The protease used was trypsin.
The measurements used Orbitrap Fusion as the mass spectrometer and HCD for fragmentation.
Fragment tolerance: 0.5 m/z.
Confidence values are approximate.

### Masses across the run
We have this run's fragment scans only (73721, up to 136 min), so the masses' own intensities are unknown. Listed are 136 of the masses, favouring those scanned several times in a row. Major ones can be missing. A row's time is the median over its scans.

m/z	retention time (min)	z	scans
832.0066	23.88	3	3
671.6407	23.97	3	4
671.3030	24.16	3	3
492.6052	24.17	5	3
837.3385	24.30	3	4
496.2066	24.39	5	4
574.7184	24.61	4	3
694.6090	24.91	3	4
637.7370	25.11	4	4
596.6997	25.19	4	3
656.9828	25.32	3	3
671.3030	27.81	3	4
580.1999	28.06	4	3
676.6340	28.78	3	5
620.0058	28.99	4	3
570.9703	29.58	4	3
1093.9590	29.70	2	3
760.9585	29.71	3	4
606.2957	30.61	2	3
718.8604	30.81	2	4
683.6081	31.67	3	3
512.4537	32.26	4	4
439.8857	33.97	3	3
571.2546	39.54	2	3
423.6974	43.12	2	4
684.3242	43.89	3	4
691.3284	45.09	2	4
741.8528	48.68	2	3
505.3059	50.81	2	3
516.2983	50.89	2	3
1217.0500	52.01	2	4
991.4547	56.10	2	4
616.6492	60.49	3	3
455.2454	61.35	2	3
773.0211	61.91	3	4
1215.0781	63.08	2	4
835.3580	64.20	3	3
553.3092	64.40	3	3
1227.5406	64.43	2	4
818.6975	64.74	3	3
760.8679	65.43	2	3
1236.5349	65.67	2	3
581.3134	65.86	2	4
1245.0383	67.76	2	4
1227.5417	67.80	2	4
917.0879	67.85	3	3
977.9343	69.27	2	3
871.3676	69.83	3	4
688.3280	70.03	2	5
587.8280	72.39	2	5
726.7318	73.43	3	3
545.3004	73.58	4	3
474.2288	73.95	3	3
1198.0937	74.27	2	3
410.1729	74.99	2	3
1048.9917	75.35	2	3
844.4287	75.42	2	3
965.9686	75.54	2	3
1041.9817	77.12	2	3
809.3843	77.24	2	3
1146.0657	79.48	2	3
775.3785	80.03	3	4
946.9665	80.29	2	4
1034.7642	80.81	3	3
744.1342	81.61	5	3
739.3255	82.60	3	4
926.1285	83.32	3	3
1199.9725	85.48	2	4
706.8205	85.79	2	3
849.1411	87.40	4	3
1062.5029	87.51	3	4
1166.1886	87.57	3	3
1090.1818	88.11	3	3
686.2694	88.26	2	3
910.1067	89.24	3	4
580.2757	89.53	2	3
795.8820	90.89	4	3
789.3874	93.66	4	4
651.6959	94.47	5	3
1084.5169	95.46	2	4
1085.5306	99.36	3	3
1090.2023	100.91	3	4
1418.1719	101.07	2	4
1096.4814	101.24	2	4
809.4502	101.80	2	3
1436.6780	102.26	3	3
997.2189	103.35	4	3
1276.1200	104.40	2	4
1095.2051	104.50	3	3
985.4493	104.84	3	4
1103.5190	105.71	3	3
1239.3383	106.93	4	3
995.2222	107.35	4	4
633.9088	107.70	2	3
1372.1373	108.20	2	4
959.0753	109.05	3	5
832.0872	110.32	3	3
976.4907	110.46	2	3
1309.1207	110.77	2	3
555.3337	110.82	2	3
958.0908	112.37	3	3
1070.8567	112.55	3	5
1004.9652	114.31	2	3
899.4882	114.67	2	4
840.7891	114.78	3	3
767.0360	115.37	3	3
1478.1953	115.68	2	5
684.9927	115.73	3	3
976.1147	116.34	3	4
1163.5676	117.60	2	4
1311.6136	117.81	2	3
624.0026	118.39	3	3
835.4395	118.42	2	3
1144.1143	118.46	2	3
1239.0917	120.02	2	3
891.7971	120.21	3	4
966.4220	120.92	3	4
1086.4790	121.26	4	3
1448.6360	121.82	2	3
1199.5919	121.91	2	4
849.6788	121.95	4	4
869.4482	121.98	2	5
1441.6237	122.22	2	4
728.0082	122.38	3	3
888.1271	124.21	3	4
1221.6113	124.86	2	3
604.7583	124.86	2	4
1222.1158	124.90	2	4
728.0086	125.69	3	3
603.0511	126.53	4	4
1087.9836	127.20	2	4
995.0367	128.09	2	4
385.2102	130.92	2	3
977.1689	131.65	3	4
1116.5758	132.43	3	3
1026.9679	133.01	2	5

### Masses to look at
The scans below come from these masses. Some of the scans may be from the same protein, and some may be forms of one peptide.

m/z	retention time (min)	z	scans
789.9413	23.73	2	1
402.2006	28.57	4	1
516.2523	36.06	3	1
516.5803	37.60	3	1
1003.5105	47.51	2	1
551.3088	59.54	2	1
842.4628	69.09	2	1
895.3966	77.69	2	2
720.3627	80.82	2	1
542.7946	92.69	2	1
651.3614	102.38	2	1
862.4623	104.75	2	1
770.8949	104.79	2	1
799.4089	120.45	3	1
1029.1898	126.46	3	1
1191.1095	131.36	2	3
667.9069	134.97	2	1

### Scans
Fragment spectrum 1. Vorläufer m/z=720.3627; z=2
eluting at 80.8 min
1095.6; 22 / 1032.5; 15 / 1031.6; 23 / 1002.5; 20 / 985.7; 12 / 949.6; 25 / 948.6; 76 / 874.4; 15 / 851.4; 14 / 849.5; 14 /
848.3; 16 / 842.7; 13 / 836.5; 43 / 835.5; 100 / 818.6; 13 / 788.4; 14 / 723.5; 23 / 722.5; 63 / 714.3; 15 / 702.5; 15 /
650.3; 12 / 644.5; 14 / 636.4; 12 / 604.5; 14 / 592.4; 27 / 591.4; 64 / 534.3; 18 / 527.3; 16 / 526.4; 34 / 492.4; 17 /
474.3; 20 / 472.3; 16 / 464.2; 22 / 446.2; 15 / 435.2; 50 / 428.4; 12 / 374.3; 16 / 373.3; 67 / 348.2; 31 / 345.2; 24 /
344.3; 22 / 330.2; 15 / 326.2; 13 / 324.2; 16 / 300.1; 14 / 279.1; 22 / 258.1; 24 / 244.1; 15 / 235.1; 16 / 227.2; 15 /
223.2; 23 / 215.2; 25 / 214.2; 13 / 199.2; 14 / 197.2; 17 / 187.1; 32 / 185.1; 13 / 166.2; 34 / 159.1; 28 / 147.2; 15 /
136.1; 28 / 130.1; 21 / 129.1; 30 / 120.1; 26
First choice: AGESFILMGVSGSGK (prob. 0.99)
Labelled peaks: 120.1 (immonium F), 129.1 (b2), 147.2 (y1), 187.1 (y2-NH3), 258.1 (b3), 330.2 (y4-H2O), 345.2 (b4), 348.2 (y4), 435.2 (y5), 464.2 (a5), 474.3 (b5-H2O), 492.4 (b5), 534.3 (y6), 591.4 (y7), 592.4 (y7+i), 722.5 (y8), 723.5 (y8+i), 835.5 (y9), 836.5 (y9+i), 948.6 (y10), 949.6 (y10+i), 1095.6 (y11)

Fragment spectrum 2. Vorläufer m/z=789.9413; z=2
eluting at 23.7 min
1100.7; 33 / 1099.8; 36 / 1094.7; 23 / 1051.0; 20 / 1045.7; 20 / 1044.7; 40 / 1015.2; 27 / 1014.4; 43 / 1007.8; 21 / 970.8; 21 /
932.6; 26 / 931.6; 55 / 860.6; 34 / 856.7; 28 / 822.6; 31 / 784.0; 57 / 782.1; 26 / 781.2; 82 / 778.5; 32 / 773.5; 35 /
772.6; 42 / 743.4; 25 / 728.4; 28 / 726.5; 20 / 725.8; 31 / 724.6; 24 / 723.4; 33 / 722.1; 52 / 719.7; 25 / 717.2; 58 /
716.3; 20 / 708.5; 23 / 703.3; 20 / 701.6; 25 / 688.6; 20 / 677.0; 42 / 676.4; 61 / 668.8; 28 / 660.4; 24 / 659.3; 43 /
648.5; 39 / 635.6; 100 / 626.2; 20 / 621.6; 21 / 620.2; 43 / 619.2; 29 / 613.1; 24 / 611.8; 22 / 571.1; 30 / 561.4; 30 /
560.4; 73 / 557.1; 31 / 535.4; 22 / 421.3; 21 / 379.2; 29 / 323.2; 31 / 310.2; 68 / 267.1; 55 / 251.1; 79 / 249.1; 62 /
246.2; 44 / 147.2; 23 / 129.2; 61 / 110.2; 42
First choice: KVIGHLAHGNLEYK (prob. 0.99)
Labelled peaks: 110.2 (immonium H), 129.2 (y1-H2O), 147.2 (y1), 310.2 (y2), 421.3 (y3-H2O), 535.4 (b5), 571.1 (b11^2), 635.6 (b12^2), 648.5 (b6), 676.4 (y12^2), 701.6 (b7-H2O), 717.2 (b13^2 or y13-H2O^2), 719.7 (b7), 723.4 (y6), 781.2 (prec-H2O^2), 856.7 (b8), 860.6 (y7), 931.6 (y8), 932.6 (y8+i), 1044.7 (y9), 1045.7 (y9+i)

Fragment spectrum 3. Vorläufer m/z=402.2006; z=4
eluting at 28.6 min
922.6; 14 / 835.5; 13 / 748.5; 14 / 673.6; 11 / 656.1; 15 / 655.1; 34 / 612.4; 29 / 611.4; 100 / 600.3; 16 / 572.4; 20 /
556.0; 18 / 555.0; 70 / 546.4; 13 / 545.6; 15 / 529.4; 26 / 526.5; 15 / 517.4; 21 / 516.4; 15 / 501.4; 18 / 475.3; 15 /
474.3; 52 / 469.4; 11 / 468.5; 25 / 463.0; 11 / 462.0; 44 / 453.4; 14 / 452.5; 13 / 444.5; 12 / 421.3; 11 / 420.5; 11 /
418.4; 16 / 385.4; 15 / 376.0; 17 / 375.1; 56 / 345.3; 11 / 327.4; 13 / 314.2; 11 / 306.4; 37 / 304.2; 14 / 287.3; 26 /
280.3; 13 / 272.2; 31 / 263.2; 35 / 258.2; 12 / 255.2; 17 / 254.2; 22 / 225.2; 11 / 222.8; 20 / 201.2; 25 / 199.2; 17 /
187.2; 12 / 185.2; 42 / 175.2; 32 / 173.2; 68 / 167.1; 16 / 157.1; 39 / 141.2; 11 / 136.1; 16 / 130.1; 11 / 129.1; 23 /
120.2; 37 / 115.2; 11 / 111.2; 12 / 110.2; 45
First choice: LSPSLGESSHHVCPR (prob. 0.90)
Labelled peaks: 110.2 (immonium H), 157.1 (y1-H2O), 173.2 (a2), 175.2 (y1), 201.2 (b2), 254.2 (y2-H2O), 272.2 (y2), 280.3 (b3-H2O), 306.4 (y5^2), 375.1 (y3), 376.0 (y3+i), 385.4 (b4), 418.4 (y7^2), 462.0 (y8^2), 474.3 (y4), 475.3 (y4+i), 526.5 (y9^2), 555.0 (y10^2), 611.4 (y5 or y11^2), 655.1 (y12^2), 748.5 (y6), 835.5 (y7), 922.6 (y8)

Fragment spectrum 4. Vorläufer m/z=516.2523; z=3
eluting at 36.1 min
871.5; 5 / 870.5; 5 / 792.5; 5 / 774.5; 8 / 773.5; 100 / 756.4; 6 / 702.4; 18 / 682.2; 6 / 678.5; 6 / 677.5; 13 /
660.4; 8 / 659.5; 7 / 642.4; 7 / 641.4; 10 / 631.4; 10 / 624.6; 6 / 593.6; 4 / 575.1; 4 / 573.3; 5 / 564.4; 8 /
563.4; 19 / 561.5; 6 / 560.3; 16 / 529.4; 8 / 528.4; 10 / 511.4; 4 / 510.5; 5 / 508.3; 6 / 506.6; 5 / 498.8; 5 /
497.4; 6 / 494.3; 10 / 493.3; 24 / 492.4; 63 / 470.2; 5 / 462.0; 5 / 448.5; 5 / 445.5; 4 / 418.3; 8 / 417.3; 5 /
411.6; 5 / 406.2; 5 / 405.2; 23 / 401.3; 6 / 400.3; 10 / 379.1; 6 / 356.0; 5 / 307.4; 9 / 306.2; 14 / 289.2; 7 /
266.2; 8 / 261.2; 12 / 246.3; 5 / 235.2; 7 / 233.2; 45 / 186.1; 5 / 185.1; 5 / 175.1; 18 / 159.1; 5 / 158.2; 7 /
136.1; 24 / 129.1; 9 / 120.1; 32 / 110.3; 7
First choice: YVHQLDNNASVMR (prob. 0.99)
Labelled peaks: 110.3 (immonium H), 136.1 (immonium Y), 158.2 (y1-NH3), 175.1 (y1), 289.2 (y2-NH3), 306.2 (y2), 400.3 (b3), 405.2 (y3), 406.2 (y3+i), 492.4 (y4), 493.3 (y4+i), 528.4 (b4 or b9^2), 563.4 (y5), 564.4 (y5+i), 641.4 (b5), 660.4 (y6-NH3), 677.5 (y6), 678.5 (y6+i), 756.4 (b6), 870.5 (b7)

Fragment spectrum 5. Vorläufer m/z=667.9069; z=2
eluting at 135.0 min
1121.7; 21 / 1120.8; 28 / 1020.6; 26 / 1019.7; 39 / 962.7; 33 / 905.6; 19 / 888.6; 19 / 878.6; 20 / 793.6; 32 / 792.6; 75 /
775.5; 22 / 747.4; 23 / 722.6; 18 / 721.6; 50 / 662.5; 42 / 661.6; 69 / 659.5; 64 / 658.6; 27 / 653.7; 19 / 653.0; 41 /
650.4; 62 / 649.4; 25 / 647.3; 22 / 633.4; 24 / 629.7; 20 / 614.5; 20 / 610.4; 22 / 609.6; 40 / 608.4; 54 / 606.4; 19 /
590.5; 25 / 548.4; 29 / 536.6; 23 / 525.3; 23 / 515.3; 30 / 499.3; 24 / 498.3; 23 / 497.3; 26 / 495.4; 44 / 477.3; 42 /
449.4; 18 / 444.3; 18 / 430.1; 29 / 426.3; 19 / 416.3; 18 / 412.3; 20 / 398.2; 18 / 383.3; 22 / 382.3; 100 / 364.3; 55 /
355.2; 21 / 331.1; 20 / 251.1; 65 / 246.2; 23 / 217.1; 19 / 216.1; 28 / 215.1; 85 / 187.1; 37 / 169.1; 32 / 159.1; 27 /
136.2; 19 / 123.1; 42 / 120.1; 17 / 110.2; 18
First choice: VDTGGLALLLHLI (prob. 0.99)
Labelled peaks: 110.2 (immonium H), 187.1 (a2), 215.1 (b2), 355.2 (b4-H2O), 364.3 (y3-H2O), 382.3 (y3), 383.3 (y3+i), 412.3 (b5-H2O), 430.1 (b5), 477.3 (y4-H2O), 495.4 (y4), 515.3 (a6), 525.3 (b6-H2O), 590.5 (y5-H2O), 608.4 (y5), 614.5 (b7), 721.6 (y6), 722.6 (y6+i), 792.6 (y7), 793.6 (y7+i), 905.6 (y8), 962.7 (y9), 1019.7 (y10), 1020.6 (y10+i), 1120.8 (y11), 1121.7 (y11+i)

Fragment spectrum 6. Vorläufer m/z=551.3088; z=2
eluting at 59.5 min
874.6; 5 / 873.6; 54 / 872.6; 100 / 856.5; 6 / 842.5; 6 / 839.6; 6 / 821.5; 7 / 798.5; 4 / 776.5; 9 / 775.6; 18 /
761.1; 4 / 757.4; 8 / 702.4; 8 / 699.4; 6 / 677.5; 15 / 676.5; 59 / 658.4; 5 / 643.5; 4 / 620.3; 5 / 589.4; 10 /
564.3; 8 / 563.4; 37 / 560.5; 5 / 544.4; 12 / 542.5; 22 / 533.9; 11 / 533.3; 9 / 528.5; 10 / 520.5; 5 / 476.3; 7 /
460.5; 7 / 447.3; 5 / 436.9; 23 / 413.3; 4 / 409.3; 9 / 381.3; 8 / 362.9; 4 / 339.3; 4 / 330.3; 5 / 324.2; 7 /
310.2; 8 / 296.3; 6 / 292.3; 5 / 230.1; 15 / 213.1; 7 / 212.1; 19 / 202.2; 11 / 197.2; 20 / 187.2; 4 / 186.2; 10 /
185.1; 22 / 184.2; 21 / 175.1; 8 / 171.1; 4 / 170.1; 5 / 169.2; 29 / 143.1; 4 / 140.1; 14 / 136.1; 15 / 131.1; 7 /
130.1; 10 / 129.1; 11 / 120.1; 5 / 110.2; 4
First choice: QTPVICLTAR (prob. 0.90)
Labelled peaks: 175.1 (y1), 202.2 (a2), 212.1 (b2-H2O), 230.1 (b2), 310.2 (b3-NH3), 330.3 (y3-NH3), 409.3 (b4-NH3), 436.9 (y8^2), 460.5 (y4), 542.5 (prec-H2O^2), 563.4 (y5), 564.3 (y5+i), 658.4 (y6-H2O), 676.5 (y6), 677.5 (y6+i), 775.6 (y7), 776.5 (y7+i), 839.6 (b8-NH3), 856.5 (b8), 872.6 (y8), 873.6 (y8+i)

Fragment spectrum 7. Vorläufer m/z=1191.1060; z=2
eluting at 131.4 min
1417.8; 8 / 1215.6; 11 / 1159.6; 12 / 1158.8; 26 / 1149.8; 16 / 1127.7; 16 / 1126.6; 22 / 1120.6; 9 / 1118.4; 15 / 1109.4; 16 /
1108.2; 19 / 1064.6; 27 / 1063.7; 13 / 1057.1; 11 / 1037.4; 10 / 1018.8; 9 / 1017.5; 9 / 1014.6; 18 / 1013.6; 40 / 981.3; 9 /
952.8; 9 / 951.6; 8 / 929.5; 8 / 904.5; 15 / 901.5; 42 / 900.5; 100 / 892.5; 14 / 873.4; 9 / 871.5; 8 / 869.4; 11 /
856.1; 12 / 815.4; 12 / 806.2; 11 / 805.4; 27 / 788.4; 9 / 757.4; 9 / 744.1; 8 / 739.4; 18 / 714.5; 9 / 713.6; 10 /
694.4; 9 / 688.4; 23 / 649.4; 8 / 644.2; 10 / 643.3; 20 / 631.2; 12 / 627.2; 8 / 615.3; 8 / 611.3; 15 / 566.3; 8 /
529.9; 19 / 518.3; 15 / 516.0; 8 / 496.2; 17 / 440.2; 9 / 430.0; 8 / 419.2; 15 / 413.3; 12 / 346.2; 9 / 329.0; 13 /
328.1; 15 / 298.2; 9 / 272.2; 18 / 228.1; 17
First choice: LTMSTDN(+0.98)SIYQLLPDAVVFPR (prob. 0.90)
Labelled peaks: 272.2 (y2), 328.1 (b3-H2O), 346.2 (b3), 419.2 (y3), 518.3 (y4), 631.2 (b6-H2O), 649.4 (b6), 688.4 (y6), 900.5 (y8), 901.5 (y8+i), 1013.6 (y9), 1014.6 (y9+i), 1126.6 (y10), 1127.7 (y10+i), 1417.8 (y12)

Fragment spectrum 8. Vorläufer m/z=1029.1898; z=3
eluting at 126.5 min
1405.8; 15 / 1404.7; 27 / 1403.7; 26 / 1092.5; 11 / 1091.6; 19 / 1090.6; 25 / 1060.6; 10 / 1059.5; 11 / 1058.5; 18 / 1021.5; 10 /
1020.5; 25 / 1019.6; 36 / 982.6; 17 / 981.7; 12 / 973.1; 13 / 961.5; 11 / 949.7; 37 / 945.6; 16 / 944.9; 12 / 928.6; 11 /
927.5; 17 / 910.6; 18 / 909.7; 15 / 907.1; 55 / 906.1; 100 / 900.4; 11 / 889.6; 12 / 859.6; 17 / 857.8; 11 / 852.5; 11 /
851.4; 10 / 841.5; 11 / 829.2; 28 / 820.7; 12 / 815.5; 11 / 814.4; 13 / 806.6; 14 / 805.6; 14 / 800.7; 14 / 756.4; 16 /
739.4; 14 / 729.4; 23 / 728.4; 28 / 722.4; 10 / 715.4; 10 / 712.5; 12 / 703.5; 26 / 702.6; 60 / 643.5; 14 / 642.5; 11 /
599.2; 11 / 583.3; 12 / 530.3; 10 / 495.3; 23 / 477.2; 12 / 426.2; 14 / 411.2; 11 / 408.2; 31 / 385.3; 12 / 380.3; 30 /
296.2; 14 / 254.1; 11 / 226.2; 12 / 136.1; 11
First choice: LATMSNPVLM[+15.9949]LSPGPGVPSEAGCMPELLTR as its M+1 isotope (prob. 0.70); or LATMSNPVLMLSP[+15.9949]GPGVPSEAGCMPELLTR as its M+1 isotope (prob. 0.10)
Same sequence; the site is what is uncertain.
Labelled peaks (best match): 702.6 (y13^2), 715.4 (b7), 728.4 (y6), 814.4 (b8), 829.2 (y16^2), 841.5 (b17^2 or y7-H2O), 857.8 (y17^2), 859.6 (y7), 906.1 (y18^2), 927.5 (b9), 928.6 (b9+i), 949.7 (y19^2), 1019.6 (y9), 1020.5 (y9+i), 1090.6 (y10), 1091.6 (y10+i), 1403.7 (y13)

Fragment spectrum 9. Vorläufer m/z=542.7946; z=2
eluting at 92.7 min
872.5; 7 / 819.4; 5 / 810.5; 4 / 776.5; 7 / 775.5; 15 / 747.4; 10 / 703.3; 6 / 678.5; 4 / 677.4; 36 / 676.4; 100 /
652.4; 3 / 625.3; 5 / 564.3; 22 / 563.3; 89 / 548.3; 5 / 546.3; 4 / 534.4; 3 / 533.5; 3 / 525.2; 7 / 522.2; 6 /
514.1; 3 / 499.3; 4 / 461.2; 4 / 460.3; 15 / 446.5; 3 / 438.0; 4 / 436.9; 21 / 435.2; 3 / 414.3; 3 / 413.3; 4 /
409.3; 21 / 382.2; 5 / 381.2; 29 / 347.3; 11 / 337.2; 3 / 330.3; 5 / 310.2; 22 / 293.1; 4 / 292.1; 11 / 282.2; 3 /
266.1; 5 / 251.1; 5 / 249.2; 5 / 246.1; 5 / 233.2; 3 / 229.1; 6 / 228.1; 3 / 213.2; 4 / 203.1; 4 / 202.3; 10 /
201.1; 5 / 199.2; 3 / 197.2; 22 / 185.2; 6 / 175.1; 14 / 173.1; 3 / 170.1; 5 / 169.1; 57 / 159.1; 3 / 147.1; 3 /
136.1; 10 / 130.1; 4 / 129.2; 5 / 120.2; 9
Compared with scan 6, this peptide measures about 17.03 Da lighter. The peaks in common include that scan's y1, y4, y5, y6, y7, y8 and y8^2. Moved by the same mass: that scan's b2 to 213.2.
First choice: [-17.0265]-QTPVICLTAR (prob. 0.90)
Labelled peaks: 175.1 (y1), 185.2 (a2), 213.2 (b2), 229.1 (y2-NH3), 246.1 (y2), 292.1 (b3-H2O), 310.2 (b3), 347.3 (y3), 381.2 (a4), 409.3 (b4), 436.9 (y8^2), 460.3 (y4), 461.2 (y4+i), 522.2 (b5), 546.3 (y5-NH3), 563.3 (y5), 564.3 (y5+i), 625.3 (b6), 676.4 (y6), 677.4 (y6+i), 775.5 (y7), 776.5 (y7+i), 872.5 (y8)

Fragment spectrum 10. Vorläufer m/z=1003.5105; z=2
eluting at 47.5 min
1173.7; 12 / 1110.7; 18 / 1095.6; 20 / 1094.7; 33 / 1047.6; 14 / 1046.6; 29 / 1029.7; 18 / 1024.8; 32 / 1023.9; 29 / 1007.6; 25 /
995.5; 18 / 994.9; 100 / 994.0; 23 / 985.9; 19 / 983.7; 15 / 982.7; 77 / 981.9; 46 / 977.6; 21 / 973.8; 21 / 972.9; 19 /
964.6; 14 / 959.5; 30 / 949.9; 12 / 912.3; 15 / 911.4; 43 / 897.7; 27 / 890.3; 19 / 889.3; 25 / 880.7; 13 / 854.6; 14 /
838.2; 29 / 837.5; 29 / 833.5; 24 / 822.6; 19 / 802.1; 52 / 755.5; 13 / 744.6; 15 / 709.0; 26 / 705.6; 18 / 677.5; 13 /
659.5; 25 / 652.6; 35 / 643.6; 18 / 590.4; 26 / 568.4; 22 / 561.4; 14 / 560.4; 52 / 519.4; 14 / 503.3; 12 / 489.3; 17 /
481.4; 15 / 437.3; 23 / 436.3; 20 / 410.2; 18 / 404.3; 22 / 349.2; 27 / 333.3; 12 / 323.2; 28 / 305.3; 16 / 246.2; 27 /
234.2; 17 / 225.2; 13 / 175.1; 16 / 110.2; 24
First choice: VSLHMHQGSPTQIADAVSK (prob. 0.99)
Labelled peaks: 110.2 (immonium H), 234.2 (y2), 333.3 (y3), 404.3 (y4), 437.3 (b4), 519.4 (y5), 568.4 (b5), 590.4 (y6), 652.6 (b12^2), 677.5 (a6), 705.6 (b6), 802.1 (b15^2), 833.5 (b7), 959.5 (b9-H2O), 977.6 (b9), 994.9 (prec-H2O^2), 1029.7 (y10), 1173.7 (y12)

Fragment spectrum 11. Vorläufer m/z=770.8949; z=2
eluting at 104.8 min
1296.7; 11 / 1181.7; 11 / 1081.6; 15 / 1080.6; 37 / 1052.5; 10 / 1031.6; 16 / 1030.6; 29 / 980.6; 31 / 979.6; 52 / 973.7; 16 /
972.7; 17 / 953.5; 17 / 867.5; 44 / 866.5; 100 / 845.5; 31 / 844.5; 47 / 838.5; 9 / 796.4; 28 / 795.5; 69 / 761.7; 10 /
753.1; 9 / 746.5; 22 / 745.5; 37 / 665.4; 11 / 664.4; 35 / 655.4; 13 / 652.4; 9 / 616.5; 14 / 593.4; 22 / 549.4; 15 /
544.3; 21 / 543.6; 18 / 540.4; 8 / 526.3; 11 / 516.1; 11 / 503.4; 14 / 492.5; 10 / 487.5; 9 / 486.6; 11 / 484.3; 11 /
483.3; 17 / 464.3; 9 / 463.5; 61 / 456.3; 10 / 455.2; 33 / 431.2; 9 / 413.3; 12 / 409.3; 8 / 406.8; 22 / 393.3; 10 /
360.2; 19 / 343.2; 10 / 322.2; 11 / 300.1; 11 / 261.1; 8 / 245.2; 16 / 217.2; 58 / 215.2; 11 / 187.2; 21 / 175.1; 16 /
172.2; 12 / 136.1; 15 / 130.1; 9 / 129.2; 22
First choice: MLDTTLAMATVAFR (prob. 0.99)
Labelled peaks: 175.1 (y1), 217.2 (a2), 245.2 (b2), 322.2 (y2), 360.2 (b3), 393.3 (y3), 544.3 (b5-H2O), 593.4 (y5), 664.4 (y6), 665.4 (y6+i), 795.5 (y7), 796.4 (y7+i), 866.5 (y8), 867.5 (y8+i), 979.6 (y9), 980.6 (y9+i), 1080.6 (y10), 1081.6 (y10+i), 1181.7 (y11), 1296.7 (y12)

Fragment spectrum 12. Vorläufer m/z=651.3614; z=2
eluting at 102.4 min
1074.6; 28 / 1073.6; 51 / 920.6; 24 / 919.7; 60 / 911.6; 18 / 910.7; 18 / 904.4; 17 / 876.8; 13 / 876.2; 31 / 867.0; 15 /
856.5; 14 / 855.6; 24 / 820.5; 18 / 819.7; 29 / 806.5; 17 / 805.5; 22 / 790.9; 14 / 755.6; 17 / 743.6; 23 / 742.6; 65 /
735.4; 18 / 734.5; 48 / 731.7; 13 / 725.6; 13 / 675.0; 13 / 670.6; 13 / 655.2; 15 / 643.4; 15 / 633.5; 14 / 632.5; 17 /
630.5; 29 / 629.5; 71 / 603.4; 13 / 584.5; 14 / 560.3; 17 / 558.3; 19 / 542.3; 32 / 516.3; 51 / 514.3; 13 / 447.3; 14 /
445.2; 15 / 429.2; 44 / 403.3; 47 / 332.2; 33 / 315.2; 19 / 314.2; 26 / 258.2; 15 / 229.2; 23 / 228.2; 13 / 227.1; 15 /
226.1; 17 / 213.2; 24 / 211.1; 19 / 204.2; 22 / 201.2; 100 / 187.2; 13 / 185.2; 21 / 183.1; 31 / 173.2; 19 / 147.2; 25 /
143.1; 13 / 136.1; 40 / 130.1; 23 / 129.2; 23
First choice: EVCDLLLLAQGK (prob. 0.90)
Labelled peaks: 129.2 (y1-H2O), 130.1 (y1-NH3), 147.2 (y1), 187.2 (y2-NH3), 201.2 (a2), 204.2 (y2), 211.1 (b2-H2O), 229.2 (b2), 314.2 (b3-H2O), 332.2 (y3 or b3), 403.3 (y4), 429.2 (b4-H2O), 447.3 (b4), 516.3 (y5), 542.3 (b5-H2O), 560.3 (b5), 629.5 (y6), 630.5 (y6+i), 742.6 (y7), 743.6 (y7+i), 855.6 (y8), 856.5 (y8+i), 1073.6 (y10), 1074.6 (y10+i)

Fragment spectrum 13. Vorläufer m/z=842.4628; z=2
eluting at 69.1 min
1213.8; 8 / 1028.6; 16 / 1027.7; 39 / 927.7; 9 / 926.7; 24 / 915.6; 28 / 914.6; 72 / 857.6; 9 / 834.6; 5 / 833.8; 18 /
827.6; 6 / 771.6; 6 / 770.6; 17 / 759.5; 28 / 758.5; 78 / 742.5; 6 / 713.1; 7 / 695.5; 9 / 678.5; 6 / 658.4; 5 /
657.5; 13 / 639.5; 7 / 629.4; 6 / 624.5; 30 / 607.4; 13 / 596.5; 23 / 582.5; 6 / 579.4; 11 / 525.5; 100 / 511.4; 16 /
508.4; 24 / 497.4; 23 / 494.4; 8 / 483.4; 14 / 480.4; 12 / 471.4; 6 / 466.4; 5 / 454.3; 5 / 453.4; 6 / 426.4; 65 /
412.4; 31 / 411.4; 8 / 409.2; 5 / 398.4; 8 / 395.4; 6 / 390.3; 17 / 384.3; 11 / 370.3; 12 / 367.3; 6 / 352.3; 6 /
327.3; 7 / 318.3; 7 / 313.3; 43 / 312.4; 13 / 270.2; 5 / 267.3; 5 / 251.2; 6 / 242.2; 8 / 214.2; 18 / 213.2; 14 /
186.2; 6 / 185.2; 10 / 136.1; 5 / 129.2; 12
First choice: KLQTWIGVPGVDQSR (prob. 0.99)
Labelled peaks: 214.2 (a2), 242.2 (b2), 352.3 (b3-H2O), 370.3 (b3), 390.3 (y3), 453.4 (b4-H2O), 471.4 (b4), 607.4 (y11^2), 629.4 (a5), 639.5 (b5-H2O), 657.5 (b5), 658.4 (b5+i), 713.1 (y13-H2O^2), 742.5 (a6), 758.5 (y7), 759.5 (y7+i), 770.6 (b6), 771.6 (b6+i), 827.6 (b7), 833.8 (prec-H2O^2), 857.6 (y8), 914.6 (y9), 915.6 (y9+i), 926.7 (b8), 927.7 (b8+i), 1027.7 (y10), 1028.6 (y10+i), 1213.8 (y11)

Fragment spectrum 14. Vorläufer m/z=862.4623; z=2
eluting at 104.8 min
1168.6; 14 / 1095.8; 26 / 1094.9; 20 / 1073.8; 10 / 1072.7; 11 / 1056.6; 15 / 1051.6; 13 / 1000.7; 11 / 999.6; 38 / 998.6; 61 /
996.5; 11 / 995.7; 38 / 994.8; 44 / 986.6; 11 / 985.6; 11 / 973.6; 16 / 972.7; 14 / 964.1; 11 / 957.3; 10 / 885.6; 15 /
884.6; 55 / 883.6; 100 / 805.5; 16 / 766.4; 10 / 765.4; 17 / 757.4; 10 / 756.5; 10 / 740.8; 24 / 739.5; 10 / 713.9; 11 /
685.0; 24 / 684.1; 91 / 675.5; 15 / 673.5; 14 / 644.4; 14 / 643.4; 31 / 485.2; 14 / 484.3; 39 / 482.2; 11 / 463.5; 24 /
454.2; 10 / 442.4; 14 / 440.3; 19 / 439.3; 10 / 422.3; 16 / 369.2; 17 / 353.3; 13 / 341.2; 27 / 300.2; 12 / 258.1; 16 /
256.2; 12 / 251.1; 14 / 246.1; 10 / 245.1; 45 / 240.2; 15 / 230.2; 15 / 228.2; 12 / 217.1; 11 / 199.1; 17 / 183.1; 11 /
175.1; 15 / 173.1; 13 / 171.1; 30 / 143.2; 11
First choice: DELPTGIDPLTLNAVR (prob. 0.90)
Labelled peaks: 175.1 (y1), 217.1 (a2), 245.1 (b2), 256.2 (y2-H2O), 442.4 (y8^2 or y4-NH3), 673.5 (y6), 684.1 (y13^2), 883.6 (y8), 884.6 (y8+i), 998.6 (y9), 999.6 (y9+i), 1051.6 (b10), 1168.6 (y11)

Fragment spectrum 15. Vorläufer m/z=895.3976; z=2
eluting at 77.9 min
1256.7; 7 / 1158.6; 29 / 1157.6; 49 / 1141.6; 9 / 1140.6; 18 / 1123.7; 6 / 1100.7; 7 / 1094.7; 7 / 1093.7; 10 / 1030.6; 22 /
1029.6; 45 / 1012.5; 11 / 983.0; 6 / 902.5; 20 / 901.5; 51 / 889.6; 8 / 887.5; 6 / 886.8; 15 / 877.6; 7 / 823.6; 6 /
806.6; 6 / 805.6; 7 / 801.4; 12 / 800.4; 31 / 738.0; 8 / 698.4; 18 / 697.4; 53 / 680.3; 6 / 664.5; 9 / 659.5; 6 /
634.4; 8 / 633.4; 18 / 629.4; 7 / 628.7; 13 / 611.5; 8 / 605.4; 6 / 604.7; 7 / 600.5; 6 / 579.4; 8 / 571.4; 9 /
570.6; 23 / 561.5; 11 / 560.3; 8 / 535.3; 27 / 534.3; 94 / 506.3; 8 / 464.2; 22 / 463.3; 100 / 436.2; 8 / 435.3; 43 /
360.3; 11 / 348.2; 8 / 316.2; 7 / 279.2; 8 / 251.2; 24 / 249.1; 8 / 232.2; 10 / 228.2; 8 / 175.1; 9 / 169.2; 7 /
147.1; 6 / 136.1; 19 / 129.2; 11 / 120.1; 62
First choice: [-17.0265]-QGFFAVQQTCPHCQGR (prob. 0.90)
Labelled peaks: 120.1 (immonium F), 169.2 (b2), 175.1 (y1), 232.2 (y2), 316.2 (b3), 360.3 (y3), 435.3 (a4), 463.3 (y4 or b4), 506.3 (a5), 534.3 (b5), 535.3 (b5+i), 579.4 (y10^2), 600.5 (y5), 633.4 (b6), 634.4 (b6+i), 664.5 (y12^2 or b12^2), 680.3 (y6-NH3), 697.4 (y6), 698.4 (y6+i), 738.0 (y13^2), 800.4 (y7), 801.4 (y7+i), 886.8 (prec-H2O^2), 889.6 (b8), 901.5 (y8), 902.5 (y8+i), 1012.5 (y9-NH3), 1029.6 (y9), 1030.6 (y9+i), 1093.7 (b10), 1094.7 (b10+i), 1140.6 (y10-NH3), 1141.6 (y10-NH3+i), 1157.6 (y10), 1158.6 (y10+i), 1256.7 (y11)

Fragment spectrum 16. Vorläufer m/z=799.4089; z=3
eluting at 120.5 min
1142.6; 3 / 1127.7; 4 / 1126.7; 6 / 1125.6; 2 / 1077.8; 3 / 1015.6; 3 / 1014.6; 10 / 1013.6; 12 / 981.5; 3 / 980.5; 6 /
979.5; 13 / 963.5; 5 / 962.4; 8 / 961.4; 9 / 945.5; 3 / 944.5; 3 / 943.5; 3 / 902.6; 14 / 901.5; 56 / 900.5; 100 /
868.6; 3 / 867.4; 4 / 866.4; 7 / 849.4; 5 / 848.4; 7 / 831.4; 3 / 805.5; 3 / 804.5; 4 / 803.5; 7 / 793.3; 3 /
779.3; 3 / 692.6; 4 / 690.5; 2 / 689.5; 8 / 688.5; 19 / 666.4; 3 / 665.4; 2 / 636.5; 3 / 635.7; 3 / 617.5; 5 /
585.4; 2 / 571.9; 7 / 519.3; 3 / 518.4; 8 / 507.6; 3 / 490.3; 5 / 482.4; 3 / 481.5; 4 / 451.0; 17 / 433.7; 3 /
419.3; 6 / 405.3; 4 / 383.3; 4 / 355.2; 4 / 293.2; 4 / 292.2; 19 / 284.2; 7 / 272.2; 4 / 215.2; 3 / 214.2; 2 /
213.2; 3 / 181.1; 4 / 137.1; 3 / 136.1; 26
Compared with scan 7, the neutral mass is about 15.01 Da heavier. The peaks in common include that scan's y2, y3, y4, y6, y8, y9 and y10.
First choice: LTM(+15.99)STDNSIYQLLPDAVVFPR (prob. 0.99)
Labelled peaks: 136.1 (immonium Y), 215.2 (b2), 272.2 (y2), 419.3 (y3), 451.0 (y8^2), 518.4 (y4), 519.3 (y4+i), 571.9 (b10^2), 617.5 (y5), 665.4 (b6), 688.5 (y6), 689.5 (y6+i), 779.3 (b7), 803.5 (y7), 804.5 (y7+i), 848.4 (b8-H2O), 866.4 (b8), 867.4 (b8+i), 900.5 (y8), 901.5 (y8+i), 961.4 (b9-H2O), 979.5 (b9), 980.5 (b9+i), 1013.6 (y9), 1125.6 (b10-NH3), 1126.7 (y10), 1127.7 (y10+i), 1142.6 (b10)

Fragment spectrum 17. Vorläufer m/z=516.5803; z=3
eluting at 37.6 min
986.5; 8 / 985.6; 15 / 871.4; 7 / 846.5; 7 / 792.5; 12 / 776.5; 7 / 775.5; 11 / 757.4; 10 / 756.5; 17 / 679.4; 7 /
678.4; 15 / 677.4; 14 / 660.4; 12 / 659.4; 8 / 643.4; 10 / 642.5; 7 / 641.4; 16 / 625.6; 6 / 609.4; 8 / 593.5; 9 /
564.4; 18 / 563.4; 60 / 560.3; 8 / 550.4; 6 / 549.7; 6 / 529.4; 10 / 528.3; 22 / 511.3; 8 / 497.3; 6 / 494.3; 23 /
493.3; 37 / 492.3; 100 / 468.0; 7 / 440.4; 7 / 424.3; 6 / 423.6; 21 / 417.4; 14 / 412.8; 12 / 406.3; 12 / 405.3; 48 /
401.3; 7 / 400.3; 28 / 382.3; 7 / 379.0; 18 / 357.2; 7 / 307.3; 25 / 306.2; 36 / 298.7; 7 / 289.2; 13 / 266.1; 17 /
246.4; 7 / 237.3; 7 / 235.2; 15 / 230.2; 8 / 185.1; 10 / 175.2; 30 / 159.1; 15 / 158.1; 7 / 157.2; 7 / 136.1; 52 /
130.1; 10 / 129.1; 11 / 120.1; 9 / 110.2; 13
Against scan 4, the neutral mass is about 0.98 Da heavier. Shared peaks include that scan's b5, b6, y1, y2, y3, y4, y5 and y6.
First choice: YVHQLDN(+0.98)NASVMR (prob. 0.65); or YVHQLDNN(+0.98)ASVMR (prob. 0.30)
Same sequence; the site is what is uncertain.
Labelled peaks (best match): 110.2 (immonium H), 136.1 (immonium Y), 157.2 (y1-H2O), 158.1 (y1-NH3), 175.2 (y1), 235.2 (a2), 289.2 (y2-NH3), 306.2 (y2), 379.0 (b6^2), 382.3 (b3-H2O), 400.3 (b3), 401.3 (b3+i), 405.3 (y3), 406.3 (y3+i), 492.3 (y4), 528.3 (b4), 529.4 (b4+i), 563.4 (y5), 564.4 (y5+i), 641.4 (b5), 642.5 (b5+i), 643.4 (y11^2), 659.4 (y6-H2O), 660.4 (y6-NH3), 677.4 (y6), 678.4 (b12-H2O^2), 756.5 (b6), 757.4 (b6+i), 792.5 (y7), 871.4 (b7), 985.6 (b8), 986.5 (b8+i)

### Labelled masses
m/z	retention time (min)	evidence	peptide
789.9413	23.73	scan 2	KVIGHLAHGNLEYK
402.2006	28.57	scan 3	LSPSLGESSHHVCPR
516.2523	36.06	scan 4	YVHQLDNNASVMR
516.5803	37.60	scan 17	YVHQLDN(+0.98)NASVMR (site uncertain)
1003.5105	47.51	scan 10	VSLHMHQGSPTQIADAVSK
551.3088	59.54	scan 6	QTPVICLTAR
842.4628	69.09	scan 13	KLQTWIGVPGVDQSR
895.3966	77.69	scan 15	[-17.0265]-QGFFAVQQTCPHCQGR
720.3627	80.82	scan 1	AGESFILMGVSGSGK
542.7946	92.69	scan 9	[-17.0265]-QTPVICLTAR
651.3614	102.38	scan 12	EVCDLLLLAQGK
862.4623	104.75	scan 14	DELPTGIDPLTLNAVR
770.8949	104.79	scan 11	MLDTTLAMATVAFR
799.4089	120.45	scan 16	LTM(+15.99)STDNSIYQLLPDAVVFPR
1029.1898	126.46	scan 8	LATMSNPVLM[+15.9949]LSPGPGVPSEAGCMPELLTR as its M+1 isotope (site uncertain)
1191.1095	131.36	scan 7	LTMSTDN(+0.98)SIYQLLPDAVVFPR
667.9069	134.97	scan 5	VDTGGLALLLHLI